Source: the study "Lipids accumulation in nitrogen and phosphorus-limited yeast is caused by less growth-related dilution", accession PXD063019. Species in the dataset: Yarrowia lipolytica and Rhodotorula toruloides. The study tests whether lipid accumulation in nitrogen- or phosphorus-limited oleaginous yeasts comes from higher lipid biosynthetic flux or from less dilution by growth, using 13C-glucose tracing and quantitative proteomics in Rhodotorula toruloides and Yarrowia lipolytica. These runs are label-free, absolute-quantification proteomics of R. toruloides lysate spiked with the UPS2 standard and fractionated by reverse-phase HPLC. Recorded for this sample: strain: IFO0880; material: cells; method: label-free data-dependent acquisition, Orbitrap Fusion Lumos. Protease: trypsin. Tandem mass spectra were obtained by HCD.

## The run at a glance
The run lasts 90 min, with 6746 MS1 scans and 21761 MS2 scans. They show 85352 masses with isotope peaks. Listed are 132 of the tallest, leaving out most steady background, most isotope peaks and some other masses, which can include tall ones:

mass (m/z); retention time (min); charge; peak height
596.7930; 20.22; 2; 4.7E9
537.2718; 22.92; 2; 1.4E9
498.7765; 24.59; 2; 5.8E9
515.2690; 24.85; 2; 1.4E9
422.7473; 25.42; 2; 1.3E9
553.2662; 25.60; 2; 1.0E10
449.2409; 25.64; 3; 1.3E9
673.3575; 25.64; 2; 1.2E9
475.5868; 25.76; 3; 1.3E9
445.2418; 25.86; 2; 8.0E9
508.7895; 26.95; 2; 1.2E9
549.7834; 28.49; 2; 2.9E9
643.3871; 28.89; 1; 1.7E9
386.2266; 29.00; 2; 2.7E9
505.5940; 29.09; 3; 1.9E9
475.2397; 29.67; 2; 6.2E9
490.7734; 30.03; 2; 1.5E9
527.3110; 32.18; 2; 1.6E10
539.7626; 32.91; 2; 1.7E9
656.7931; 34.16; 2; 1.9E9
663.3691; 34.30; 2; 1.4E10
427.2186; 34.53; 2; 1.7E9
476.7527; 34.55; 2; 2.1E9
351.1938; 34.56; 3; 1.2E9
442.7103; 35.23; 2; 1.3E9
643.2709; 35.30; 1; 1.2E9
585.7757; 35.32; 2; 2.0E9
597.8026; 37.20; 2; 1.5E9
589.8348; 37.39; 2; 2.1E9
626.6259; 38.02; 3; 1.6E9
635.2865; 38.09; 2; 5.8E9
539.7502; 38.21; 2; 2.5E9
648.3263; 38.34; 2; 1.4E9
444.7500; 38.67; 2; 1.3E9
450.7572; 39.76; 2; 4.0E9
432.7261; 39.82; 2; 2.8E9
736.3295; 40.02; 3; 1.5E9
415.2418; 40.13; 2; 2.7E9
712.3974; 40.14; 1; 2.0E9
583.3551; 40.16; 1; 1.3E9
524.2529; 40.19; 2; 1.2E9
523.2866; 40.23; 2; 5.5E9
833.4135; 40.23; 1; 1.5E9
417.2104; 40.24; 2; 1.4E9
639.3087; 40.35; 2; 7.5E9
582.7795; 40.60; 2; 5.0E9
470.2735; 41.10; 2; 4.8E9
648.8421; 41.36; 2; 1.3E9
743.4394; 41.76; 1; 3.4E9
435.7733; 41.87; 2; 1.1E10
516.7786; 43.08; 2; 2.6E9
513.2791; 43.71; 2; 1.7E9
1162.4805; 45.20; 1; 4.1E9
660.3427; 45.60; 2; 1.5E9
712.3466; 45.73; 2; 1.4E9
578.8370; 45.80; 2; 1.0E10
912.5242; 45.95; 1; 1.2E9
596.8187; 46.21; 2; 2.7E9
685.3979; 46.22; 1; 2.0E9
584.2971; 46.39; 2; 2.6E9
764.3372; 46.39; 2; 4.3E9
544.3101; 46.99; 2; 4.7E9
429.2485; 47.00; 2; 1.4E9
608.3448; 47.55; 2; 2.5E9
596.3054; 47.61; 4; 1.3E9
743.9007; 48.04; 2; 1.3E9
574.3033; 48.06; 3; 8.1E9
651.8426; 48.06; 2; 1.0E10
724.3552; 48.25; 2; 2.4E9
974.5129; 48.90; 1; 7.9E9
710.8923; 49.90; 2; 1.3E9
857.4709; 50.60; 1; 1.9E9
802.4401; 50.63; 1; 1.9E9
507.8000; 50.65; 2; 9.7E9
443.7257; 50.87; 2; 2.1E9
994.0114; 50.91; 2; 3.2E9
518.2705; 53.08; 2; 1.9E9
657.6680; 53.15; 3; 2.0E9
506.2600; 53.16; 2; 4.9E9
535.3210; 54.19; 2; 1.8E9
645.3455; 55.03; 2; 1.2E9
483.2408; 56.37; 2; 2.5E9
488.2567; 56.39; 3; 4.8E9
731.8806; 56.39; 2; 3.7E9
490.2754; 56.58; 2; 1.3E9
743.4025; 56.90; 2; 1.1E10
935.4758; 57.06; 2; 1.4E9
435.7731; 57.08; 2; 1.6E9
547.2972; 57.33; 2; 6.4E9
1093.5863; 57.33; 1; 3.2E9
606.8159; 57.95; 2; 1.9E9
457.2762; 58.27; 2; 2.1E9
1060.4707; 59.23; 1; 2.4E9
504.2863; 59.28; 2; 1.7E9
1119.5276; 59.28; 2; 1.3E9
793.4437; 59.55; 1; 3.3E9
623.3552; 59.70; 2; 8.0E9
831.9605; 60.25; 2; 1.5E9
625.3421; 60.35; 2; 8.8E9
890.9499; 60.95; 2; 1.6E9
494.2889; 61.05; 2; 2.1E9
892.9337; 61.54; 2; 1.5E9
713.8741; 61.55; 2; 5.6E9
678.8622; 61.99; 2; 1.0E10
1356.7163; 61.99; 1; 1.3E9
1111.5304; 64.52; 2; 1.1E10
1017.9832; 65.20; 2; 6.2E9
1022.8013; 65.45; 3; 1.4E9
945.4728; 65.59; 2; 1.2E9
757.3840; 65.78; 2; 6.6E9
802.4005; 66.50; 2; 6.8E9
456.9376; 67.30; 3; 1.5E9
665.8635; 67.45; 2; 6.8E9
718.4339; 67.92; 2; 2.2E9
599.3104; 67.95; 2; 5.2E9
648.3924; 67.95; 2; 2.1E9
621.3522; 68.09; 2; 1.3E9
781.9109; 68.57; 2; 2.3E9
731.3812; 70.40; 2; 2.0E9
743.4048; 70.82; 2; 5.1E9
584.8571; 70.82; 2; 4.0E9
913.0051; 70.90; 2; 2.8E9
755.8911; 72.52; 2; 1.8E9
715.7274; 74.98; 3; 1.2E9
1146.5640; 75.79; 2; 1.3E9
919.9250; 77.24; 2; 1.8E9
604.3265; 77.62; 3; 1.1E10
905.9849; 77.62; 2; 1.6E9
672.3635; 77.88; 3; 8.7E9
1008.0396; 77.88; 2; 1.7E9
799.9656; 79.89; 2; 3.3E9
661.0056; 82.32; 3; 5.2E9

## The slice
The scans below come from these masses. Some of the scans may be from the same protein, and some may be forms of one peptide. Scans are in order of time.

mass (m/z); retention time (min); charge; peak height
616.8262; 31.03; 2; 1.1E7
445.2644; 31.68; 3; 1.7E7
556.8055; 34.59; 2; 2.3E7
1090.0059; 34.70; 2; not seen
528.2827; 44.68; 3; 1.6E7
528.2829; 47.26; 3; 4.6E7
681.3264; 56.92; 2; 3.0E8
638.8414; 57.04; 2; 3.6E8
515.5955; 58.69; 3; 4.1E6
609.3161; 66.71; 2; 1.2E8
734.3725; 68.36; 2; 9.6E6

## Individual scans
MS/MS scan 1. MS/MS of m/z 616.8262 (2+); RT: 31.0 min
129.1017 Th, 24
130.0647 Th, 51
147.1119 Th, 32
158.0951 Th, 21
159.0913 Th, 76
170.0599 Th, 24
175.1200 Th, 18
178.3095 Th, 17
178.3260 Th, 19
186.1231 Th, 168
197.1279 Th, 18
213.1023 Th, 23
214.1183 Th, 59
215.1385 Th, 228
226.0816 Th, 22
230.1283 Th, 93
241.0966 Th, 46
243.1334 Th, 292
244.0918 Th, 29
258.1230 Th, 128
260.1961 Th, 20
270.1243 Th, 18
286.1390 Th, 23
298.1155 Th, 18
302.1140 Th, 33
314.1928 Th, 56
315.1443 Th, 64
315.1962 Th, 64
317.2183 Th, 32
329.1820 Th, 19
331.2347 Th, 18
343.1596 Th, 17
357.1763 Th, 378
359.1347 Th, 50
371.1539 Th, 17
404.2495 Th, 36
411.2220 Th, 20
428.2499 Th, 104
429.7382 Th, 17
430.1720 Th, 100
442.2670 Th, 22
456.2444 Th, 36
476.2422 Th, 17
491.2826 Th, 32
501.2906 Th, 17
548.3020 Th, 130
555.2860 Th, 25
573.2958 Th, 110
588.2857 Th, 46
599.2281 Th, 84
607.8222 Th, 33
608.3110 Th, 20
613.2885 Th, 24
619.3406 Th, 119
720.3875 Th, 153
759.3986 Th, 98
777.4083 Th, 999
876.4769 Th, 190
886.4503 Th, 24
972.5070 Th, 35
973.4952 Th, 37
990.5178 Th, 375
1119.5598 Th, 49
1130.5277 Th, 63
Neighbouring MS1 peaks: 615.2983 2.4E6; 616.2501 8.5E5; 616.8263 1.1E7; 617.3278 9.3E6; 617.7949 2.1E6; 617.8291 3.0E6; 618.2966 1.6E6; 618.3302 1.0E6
Best candidate: LENVGTAGSSGLK
Match confidence: 0.99
Also possible: nothing close
Source protein: Uncharacterized protein (FGENESH: predicted gene_13.222, A0A0K3CTI7)
Peaks accounted for: {"y1-H2O": 129.1017, "y1": 147.1119, "int NV-CO": 186.1231, "int NV": 214.1183, "a2": 215.1385, "int EN-H2O": 226.0816, "b2": 243.1334, "int EN": 244.0918, "y2": 260.1961, "y3": 317.2183, "a3": 329.1820, "int ENV": 343.1596, "b3": 357.1763, "y4": 404.2495, "a4": 428.2499, "y10-H2O++": 429.7382, "b4": 456.2444, "y5": 491.2826, "y6": 548.3020, "precursor-H2O++": 607.8222, "precursor-NH3++": 608.3110, "y7": 619.3406, "y8": 720.3875, "y9-H2O": 759.3986, "y9": 777.4083, "y10": 876.4769, "y11-H2O": 972.5070, "y11-NH3": 973.4952, "y11": 990.5178, "y12": 1119.5598}

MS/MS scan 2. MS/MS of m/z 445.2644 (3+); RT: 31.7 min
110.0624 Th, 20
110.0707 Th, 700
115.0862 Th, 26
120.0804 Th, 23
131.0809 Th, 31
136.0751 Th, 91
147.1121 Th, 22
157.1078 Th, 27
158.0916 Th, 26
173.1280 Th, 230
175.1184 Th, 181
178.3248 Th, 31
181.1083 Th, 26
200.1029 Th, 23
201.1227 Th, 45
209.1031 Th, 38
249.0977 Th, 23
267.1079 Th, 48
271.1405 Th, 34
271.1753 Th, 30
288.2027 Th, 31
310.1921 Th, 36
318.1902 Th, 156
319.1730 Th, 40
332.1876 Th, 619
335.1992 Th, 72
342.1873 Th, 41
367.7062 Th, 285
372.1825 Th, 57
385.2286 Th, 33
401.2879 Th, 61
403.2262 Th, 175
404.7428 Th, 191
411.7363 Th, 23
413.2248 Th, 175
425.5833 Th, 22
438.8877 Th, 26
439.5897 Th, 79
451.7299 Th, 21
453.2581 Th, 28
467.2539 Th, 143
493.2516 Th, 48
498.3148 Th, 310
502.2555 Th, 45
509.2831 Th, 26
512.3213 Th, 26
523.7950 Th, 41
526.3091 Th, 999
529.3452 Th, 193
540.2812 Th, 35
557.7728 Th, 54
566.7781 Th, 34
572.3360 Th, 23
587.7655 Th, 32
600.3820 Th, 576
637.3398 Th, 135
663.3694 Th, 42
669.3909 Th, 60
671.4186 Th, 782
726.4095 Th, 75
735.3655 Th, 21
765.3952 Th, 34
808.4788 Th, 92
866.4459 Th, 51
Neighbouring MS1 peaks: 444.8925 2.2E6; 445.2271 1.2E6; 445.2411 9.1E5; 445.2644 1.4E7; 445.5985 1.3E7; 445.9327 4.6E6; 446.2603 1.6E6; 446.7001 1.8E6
Best candidate: RNAALHAAQILR
Match confidence: 0.99
Also possible: nothing close
Source protein: Large ribosomal subunit protein uL29m (FGENESH: predicted gene_14.229, A0A0K3CPB7)
Peaks accounted for: {"imm(H)": 110.0707, "y1-H2O": 157.1078, "y1-NH3": 158.0916, "y1": 175.1184, "int HA-CO": 181.1083, "int AQ": 200.1029, "int HA": 209.1031, "int AAQ": 271.1405, "y2-NH3": 271.1753, "y2": 288.2027, "b6++": 332.1876, "b3": 342.1873, "b7++": 367.7062, "a4": 385.2286, "y3": 401.2879, "b8++": 403.2262, "y7++": 404.7428, "b4": 413.2248, "precursor-NH3+++": 439.5897, "b9++": 467.2539, "a5": 498.3148, "b5-NH3": 509.2831, "y4-NH3": 512.3213, "b10++": 523.7950, "b5": 526.3091, "y4": 529.3452, "y5": 600.3820, "b6": 663.3694, "y6": 671.4186, "y7": 808.4788}

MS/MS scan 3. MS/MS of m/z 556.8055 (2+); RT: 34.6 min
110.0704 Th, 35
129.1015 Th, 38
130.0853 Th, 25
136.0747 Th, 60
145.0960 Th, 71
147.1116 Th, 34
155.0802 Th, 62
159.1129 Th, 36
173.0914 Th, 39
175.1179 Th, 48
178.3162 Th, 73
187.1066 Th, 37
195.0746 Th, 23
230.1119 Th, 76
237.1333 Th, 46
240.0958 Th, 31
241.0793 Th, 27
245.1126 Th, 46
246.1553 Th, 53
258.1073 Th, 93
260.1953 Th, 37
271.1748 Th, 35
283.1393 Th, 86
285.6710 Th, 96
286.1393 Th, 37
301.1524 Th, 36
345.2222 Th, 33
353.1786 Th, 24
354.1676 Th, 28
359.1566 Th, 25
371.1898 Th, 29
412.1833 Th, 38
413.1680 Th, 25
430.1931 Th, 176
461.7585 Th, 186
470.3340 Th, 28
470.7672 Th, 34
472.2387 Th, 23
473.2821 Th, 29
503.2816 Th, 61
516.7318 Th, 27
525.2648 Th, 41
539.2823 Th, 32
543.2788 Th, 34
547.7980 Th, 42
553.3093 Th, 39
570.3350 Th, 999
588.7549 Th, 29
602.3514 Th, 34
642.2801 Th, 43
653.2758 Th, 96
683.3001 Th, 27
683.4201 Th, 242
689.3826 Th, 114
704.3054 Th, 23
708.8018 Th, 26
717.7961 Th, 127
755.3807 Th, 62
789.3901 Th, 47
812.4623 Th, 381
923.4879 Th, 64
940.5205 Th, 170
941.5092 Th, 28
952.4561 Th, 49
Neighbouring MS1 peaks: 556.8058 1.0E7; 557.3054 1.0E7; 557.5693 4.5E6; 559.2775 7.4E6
Best candidate: ATQELPQVAR
Match confidence: 0.99
Also possible: nothing close
Source protein: Eukaryotic translation initiation factor 3 subunit B (PRT1, A0A0K3CEB3)
Peaks accounted for: {"a2": 145.0960, "b2-H2O": 155.0802, "b2": 173.0914, "y1": 175.1179, "int TQ": 230.1119, "int QE-H2O": 240.0958, "y2": 246.1553, "int QE": 258.1073, "b3-H2O": 283.1393, "y5++": 285.6710, "b3": 301.1524, "y3": 345.2222, "int QEL-H2O": 353.1786, "int TQE": 359.1566, "int QEL": 371.1898, "b4-H2O": 412.1833, "b4-NH3": 413.1680, "b4": 430.1931, "y8-H2O++": 461.7585, "y8++": 470.7672, "int TQEL": 472.2387, "y4": 473.2821, "b5-H2O": 525.2648, "b5": 543.2788, "precursor-H2O++": 547.7980, "y5-NH3": 553.3093, "y5": 570.3350, "y6": 683.4201, "y7": 812.4623, "y8-NH3": 923.4879, "y8": 940.5205}

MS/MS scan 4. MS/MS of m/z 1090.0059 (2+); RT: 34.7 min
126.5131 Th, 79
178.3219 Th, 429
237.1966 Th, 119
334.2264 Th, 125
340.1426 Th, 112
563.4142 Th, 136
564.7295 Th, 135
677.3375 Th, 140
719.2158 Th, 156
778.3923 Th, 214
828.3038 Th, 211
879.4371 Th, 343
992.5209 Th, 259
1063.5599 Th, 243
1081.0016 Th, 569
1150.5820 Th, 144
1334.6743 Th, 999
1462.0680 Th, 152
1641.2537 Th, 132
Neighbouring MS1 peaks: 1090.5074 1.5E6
Best candidate: QSQDASNNPSSALTTTTSSGPK
Match confidence: 0.90
Also possible: nothing close
Source protein: Cyclin-like domain-containing protein (FGENESH: predicted gene_1.3, A0A0K3C665)
Peaks accounted for: {"y7": 677.3375, "y8": 778.3923, "b8-NH3": 828.3038, "y9": 879.4371, "y10": 992.5209, "y11": 1063.5599, "precursor-H2O++": 1081.0016, "y12": 1150.5820, "y14": 1334.6743}

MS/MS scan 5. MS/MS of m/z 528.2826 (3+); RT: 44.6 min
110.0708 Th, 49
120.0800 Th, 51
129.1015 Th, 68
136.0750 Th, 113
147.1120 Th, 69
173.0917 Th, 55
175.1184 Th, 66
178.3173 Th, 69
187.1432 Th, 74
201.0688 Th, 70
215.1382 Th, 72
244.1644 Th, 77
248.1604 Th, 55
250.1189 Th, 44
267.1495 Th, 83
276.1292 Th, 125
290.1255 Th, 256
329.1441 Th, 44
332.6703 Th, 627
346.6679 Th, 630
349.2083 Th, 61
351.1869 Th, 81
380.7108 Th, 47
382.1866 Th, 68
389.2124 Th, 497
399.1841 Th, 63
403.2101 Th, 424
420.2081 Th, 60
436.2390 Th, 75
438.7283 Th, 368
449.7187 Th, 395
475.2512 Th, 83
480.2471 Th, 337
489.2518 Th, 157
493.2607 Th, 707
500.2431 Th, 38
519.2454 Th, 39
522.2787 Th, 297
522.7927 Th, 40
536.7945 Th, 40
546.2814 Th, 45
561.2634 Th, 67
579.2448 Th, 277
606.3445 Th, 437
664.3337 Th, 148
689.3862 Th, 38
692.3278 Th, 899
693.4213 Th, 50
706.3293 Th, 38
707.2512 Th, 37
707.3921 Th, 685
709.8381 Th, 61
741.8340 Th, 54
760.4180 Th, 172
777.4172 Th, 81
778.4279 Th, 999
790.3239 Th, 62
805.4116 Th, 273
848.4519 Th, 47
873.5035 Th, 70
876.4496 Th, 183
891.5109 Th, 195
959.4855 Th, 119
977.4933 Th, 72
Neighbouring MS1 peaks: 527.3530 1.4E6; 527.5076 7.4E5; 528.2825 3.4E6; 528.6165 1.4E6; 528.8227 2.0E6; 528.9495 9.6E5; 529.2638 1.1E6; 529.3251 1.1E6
Best candidate: GRHC[+125.0477]LIATLGSTTK
Match confidence: 0.99
Also possible: nothing close
Source protein: Eukaryotic translation initiation factor 3 subunit B (PRT1, A0A0K3CEB3)
Peaks accounted for: {"imm(H)": 110.0708, "y1-H2O": 129.1015, "y1": 147.1120, "int AT": 173.0917, "int TL-CO": 187.1432, "int TL": 215.1382, "y2": 248.1604, "b4++": 290.1255, "b5++": 346.6679, "y3": 349.2083, "b3": 351.1869, "y8-H2O++": 380.7108, "b6++": 403.2101, "y4": 436.2390, "b7++": 438.7283, "y5-H2O": 475.2512, "b8-H2O++": 480.2471, "b8++": 489.2518, "y5": 493.2607, "precursor-H2O+++": 522.2787, "b4": 579.2448, "y6": 606.3445, "a5": 664.3337, "y7-H2O": 689.3862, "b5": 692.3278, "y7": 707.3921, "y8-H2O": 760.4180, "a6": 777.4172, "y8": 778.4279, "b6": 805.4116, "a7": 848.4519, "y9-H2O": 873.5035, "b7": 876.4496, "y9": 891.5109, "b8-H2O": 959.4855, "b8": 977.4933}

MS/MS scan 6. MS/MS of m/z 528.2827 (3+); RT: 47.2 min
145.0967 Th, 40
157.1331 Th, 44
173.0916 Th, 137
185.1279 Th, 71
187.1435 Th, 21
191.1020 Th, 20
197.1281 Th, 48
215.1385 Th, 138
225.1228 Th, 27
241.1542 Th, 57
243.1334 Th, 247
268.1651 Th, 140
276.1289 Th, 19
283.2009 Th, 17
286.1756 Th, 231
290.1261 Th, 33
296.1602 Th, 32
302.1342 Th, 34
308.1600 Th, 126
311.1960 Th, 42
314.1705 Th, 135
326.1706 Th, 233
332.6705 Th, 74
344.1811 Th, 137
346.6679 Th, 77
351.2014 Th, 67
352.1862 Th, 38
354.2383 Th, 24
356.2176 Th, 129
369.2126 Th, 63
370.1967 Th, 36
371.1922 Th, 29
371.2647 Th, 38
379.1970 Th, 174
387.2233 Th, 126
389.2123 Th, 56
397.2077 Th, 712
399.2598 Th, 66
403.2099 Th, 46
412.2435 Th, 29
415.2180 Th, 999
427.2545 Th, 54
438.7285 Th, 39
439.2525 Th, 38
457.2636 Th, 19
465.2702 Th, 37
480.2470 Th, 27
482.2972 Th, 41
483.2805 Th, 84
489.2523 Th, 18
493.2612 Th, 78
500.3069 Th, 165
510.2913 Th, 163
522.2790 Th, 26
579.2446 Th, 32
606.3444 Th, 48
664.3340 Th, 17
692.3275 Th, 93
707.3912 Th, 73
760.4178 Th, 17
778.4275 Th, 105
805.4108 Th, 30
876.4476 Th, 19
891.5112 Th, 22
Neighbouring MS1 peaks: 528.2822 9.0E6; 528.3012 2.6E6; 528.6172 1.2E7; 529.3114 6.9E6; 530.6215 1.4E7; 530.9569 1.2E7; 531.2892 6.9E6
The same precursor as scan 5, but 3 min later. Recurring here: that scan's b7, b7++, b8++, y5, y6, y7, y8 and y9.
Best candidate: GRHC[+125.0477]LIATLGSTTK
Match confidence: 0.90
Also possible: nothing close
Source protein: Eukaryotic translation initiation factor 3 subunit B (PRT1, A0A0K3CEB3)
Peaks accounted for: {"b4++": 290.1261, "b5++": 346.6679, "b6++": 403.2099, "b7++": 438.7285, "b8-H2O++": 480.2470, "b8++": 489.2523, "y5": 493.2612, "precursor-H2O+++": 522.2790, "b4": 579.2446, "y6": 606.3444, "a5": 664.3340, "b5": 692.3275, "y7": 707.3912, "y8-H2O": 760.4178, "y8": 778.4275, "b6": 805.4108, "b7": 876.4476, "y9": 891.5112}

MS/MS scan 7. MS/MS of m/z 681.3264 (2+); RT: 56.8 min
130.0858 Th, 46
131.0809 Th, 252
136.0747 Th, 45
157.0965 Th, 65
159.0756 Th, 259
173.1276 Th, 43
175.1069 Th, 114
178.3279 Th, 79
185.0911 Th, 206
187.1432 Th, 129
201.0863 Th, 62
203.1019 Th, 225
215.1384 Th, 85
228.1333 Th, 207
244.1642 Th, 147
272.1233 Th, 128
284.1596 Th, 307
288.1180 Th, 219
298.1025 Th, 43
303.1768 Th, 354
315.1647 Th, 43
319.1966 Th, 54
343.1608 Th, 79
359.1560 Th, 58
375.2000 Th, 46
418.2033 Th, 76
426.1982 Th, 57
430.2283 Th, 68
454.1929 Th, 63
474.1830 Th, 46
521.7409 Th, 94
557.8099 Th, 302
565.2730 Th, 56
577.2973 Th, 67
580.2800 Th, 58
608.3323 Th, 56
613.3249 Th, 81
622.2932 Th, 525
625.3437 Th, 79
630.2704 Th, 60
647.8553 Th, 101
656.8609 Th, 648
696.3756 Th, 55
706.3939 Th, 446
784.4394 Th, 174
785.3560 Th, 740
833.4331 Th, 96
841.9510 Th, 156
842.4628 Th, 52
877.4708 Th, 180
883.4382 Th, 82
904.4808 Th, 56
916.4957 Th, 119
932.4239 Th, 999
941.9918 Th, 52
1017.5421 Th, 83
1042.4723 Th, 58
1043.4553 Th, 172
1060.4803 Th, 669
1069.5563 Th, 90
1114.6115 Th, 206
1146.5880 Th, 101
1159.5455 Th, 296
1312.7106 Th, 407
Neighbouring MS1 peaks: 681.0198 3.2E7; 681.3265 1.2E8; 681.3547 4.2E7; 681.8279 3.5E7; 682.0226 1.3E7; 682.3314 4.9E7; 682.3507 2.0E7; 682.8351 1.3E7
Best candidate: TTVQFYGFDQR
Match confidence: 0.99
Also possible: nothing close
Source protein: Eukaryotic translation initiation factor 3 subunit B (PRT1, A0A0K3CEB3)
Peaks accounted for: {"imm(Y)": 136.0747, "a2": 175.1069, "b2-H2O": 185.0911, "b2": 203.1019, "int VQ": 228.1333, "b3-H2O": 284.1596, "y2": 303.1768, "int VQF": 375.2000, "y3": 418.2033, "b4": 430.2283, "y8-H2O++": 521.7409, "y4": 565.2730, "b5": 577.2973, "y9++": 580.2800, "y5": 622.2932, "y6": 785.3560, "y7": 932.4239, "y8-NH3": 1043.4553, "y8": 1060.4803, "y9": 1159.5455}

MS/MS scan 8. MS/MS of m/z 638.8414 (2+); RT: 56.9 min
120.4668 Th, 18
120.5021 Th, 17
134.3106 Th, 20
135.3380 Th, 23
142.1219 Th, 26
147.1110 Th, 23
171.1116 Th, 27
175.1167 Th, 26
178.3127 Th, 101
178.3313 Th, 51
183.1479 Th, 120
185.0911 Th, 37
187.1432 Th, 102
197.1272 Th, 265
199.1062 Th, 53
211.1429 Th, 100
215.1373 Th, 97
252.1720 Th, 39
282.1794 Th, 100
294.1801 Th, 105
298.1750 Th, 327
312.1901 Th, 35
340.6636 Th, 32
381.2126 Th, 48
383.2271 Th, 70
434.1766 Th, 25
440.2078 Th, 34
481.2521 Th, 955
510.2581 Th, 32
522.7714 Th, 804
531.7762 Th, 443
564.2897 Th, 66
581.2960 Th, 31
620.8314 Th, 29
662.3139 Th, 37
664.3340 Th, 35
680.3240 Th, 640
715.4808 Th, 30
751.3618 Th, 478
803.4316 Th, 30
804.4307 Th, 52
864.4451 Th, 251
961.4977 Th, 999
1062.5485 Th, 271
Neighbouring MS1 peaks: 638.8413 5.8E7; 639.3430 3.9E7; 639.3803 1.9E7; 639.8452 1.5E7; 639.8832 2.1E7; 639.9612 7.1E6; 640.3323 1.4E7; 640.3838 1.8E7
Best candidate: LTTPLAPSDFSK
Match confidence: 0.99
Also possible: nothing close
Source protein: Eukaryotic translation initiation factor 3 subunit B (PRT1, A0A0K3CEB3)
Peaks accounted for: {"y1": 147.1110, "int TP-CO": 171.1116, "int PL-CO": 183.1479, "int PS": 185.0911, "a2": 187.1432, "b2-H2O": 197.1272, "int TP": 199.1062, "int PL": 211.1429, "b2": 215.1373, "int PLA": 282.1794, "int TPL-H2O": 294.1801, "b3-H2O": 298.1750, "int TPL": 312.1901, "y6++": 340.6636, "y3": 381.2126, "int TPLA": 383.2271, "y9++": 481.2521, "y10-H2O++": 522.7714, "y10++": 531.7762, "int PLAPSD": 581.2960, "y6-H2O": 662.3139, "y6": 680.3240, "y7": 751.3618, "y8": 864.4451, "y9": 961.4977, "y10": 1062.5485}

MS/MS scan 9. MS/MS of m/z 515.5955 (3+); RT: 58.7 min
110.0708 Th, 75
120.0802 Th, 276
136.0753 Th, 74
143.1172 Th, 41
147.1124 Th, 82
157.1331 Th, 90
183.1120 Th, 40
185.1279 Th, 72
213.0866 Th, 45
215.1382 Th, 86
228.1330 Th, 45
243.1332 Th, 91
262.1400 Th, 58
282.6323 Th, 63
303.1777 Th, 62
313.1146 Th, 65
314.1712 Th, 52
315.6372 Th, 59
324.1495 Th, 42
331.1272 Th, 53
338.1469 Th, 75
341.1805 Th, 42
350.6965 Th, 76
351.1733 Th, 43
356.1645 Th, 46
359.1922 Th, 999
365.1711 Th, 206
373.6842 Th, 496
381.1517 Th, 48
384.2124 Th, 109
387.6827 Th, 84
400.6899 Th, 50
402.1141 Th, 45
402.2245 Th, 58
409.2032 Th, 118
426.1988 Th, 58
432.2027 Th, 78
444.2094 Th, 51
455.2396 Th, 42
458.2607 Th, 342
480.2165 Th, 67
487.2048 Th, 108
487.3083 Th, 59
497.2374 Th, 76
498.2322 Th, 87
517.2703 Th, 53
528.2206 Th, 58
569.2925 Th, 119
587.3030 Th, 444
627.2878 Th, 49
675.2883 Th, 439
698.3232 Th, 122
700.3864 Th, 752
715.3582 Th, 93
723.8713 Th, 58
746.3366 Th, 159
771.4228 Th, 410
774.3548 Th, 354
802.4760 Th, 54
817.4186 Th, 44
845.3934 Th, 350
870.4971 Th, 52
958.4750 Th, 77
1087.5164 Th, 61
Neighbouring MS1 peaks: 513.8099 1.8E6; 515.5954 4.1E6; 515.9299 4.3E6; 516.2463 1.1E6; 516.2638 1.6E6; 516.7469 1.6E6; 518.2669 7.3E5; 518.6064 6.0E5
Best candidate: FFHDQVALEVPDK
Match confidence: 0.99
Also possible: nothing close
Source protein: Large ribosomal subunit protein uL29m (FGENESH: predicted gene_14.229, A0A0K3CPB7)
Peaks accounted for: {"imm(H)": 110.0708, "imm(F)": 120.0802, "y1": 147.1124, "int AL-CO": 157.1331, "int AL": 185.1279, "int PD": 213.0866, "int LE-CO": 215.1382, "int QV": 228.1330, "int LE": 243.1332, "y2": 262.1400, "int ALE": 314.1712, "b5++": 338.1469, "y3-H2O": 341.1805, "y6++": 350.6965, "y3": 359.1922, "int HDQ": 381.1517, "b6++": 387.6827, "b3": 432.2027, "y4": 458.2607, "int HDQV": 480.2165, "int FHDQ": 528.2206, "y5-H2O": 569.2925, "y5": 587.3030, "b5": 675.2883, "y6": 700.3864, "y7": 771.4228, "b6": 774.3548, "b7": 845.3934, "y8": 870.4971, "b8": 958.4750, "b9": 1087.5164}

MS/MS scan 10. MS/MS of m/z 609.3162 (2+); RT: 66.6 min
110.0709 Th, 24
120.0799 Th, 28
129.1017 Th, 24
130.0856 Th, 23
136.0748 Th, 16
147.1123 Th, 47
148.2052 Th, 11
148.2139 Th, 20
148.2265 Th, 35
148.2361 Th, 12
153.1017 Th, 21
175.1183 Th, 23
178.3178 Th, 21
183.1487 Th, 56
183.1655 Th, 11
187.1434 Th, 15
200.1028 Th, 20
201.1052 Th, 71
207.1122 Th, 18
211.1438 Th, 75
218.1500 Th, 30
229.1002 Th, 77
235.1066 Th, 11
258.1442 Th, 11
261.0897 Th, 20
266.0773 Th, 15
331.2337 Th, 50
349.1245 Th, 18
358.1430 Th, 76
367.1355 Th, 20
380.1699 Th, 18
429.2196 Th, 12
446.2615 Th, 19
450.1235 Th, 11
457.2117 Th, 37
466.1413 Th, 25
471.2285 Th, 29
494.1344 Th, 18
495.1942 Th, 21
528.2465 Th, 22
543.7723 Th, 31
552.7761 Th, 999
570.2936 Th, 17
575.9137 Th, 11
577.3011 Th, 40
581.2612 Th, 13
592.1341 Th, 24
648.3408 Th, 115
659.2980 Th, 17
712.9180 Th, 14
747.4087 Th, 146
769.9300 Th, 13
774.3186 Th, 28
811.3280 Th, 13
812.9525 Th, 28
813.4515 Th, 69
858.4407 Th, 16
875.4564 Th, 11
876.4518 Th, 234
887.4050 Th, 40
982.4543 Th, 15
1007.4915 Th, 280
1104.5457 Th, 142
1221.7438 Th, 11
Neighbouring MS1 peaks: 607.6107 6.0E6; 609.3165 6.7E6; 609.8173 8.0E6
Best candidate: IPMEVAMDLAK
Match confidence: 0.99
Also possible: nothing close
Source protein: VWFA domain-containing protein (FGENESH: predicted gene_13.211, A0A0K3CPY6)
Peaks accounted for: {"y1-H2O": 129.1017, "y1-NH3": 130.0856, "y1": 147.1123, "a2": 183.1487, "int PM-CO": 201.1052, "b2": 211.1438, "y2": 218.1500, "int PM": 229.1002, "int ME": 261.0897, "y3": 331.2337, "int PME": 358.1430, "y4": 446.2615, "int PMEV": 457.2117, "b4": 471.2285, "int PMEVA": 528.2465, "y10-H2O++": 543.7723, "y10++": 552.7761, "b5": 570.2936, "y5": 577.3011, "y6": 648.3408, "y7": 747.4087, "y8-H2O": 858.4407, "y8": 876.4518, "b8": 887.4050, "y9": 1007.4915, "y10": 1104.5457}

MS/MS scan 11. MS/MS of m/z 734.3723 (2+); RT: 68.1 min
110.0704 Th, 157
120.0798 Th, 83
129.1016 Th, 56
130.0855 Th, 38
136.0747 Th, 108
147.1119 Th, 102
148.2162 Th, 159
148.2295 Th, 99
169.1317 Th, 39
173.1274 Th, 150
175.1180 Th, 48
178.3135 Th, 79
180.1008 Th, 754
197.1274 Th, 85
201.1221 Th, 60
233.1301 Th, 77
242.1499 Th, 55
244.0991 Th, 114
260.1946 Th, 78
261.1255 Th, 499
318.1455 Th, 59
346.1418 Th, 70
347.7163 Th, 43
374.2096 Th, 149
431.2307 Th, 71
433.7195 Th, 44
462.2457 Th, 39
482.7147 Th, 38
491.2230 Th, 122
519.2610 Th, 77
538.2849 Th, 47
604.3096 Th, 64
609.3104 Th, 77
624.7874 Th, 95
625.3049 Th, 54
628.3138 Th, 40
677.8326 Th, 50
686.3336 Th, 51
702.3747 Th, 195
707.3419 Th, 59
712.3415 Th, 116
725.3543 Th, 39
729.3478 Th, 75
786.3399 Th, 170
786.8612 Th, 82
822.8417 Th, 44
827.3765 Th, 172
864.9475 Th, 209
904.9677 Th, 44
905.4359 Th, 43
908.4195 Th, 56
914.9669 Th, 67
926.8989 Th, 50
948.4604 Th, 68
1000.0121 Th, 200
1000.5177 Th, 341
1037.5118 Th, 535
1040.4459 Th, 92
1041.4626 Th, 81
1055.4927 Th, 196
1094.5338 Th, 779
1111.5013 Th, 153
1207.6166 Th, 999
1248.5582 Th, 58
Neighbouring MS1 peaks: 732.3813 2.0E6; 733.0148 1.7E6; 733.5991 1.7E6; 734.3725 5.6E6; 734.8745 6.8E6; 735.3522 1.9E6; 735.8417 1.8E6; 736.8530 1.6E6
Best candidate: LM[+15.9949]LGPIDSSYDLK
Match confidence: 0.99
Also possible: nothing close
Source protein: VWFA domain-containing protein (FGENESH: predicted gene_13.211, A0A0K3CPY6)
Peaks accounted for: {"y1-H2O": 129.1016, "y1-NH3": 130.0855, "imm(Y)": 136.0747, "y1": 147.1119, "b2-CH4SO": 197.1274, "a2": 233.1301, "y2": 260.1946, "b2": 261.1255, "int M[+15.9949]LG": 318.1455, "b3": 374.2096, "b4": 431.2307, "y9++": 519.2610, "y4": 538.2849, "y11++": 604.3096, "y12++": 677.8326, "precursor-CH4SO++": 702.3747, "y7": 827.3765, "y9": 1037.5118, "y10": 1094.5338, "y11": 1207.6166}

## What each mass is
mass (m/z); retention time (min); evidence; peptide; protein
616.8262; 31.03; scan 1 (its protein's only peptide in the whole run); LENVGTAGSSGLK; Uncharacterized protein (A0A0K3CTI7) (rests on one peptide)
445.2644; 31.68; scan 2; RNAALHAAQILR; Large ribosomal subunit protein uL29m (A0A0K3CPB7)
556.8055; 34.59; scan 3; ATQELPQVAR; PRT1
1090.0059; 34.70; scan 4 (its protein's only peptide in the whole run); QSQDASNNPSSALTTTTSSGPK; Cyclin-like domain-containing protein (A0A0K3C665) (rests on one peptide)
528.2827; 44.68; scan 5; GRHC[+125.0477]LIATLGSTTK; PRT1
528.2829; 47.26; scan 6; GRHC[+125.0477]LIATLGSTTK; PRT1
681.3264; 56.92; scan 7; TTVQFYGFDQR; PRT1
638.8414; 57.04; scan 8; LTTPLAPSDFSK; PRT1
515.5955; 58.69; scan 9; FFHDQVALEVPDK; Large ribosomal subunit protein uL29m (A0A0K3CPB7)
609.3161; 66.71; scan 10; IPMEVAMDLAK; VWFA domain-containing protein (A0A0K3CPY6)
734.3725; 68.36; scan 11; LM[+15.9949]LGPIDSSYDLK; VWFA domain-containing protein (A0A0K3CPY6)

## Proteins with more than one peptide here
- Scans 2 and 9: 2 peptides of Large ribosomal subunit protein uL29m (FGENESH: predicted gene_14.229, A0A0K3CPB7). These scans cover residues 97-109 and 187-198 of its 291 residues.
- Scans 3, 5, 6, 7 and 8: 4 peptides of Eukaryotic translation initiation factor 3 subunit B (PRT1, A0A0K3CEB3). These scans cover residues 493-503, 533-546, 764-773 and 882-893 of its 1033 residues.
- Scans 10 and 11: 2 peptides of VWFA domain-containing protein (FGENESH: predicted gene_13.211, A0A0K3CPY6). These scans cover residues 226-236 and 452-464 of its 472 residues.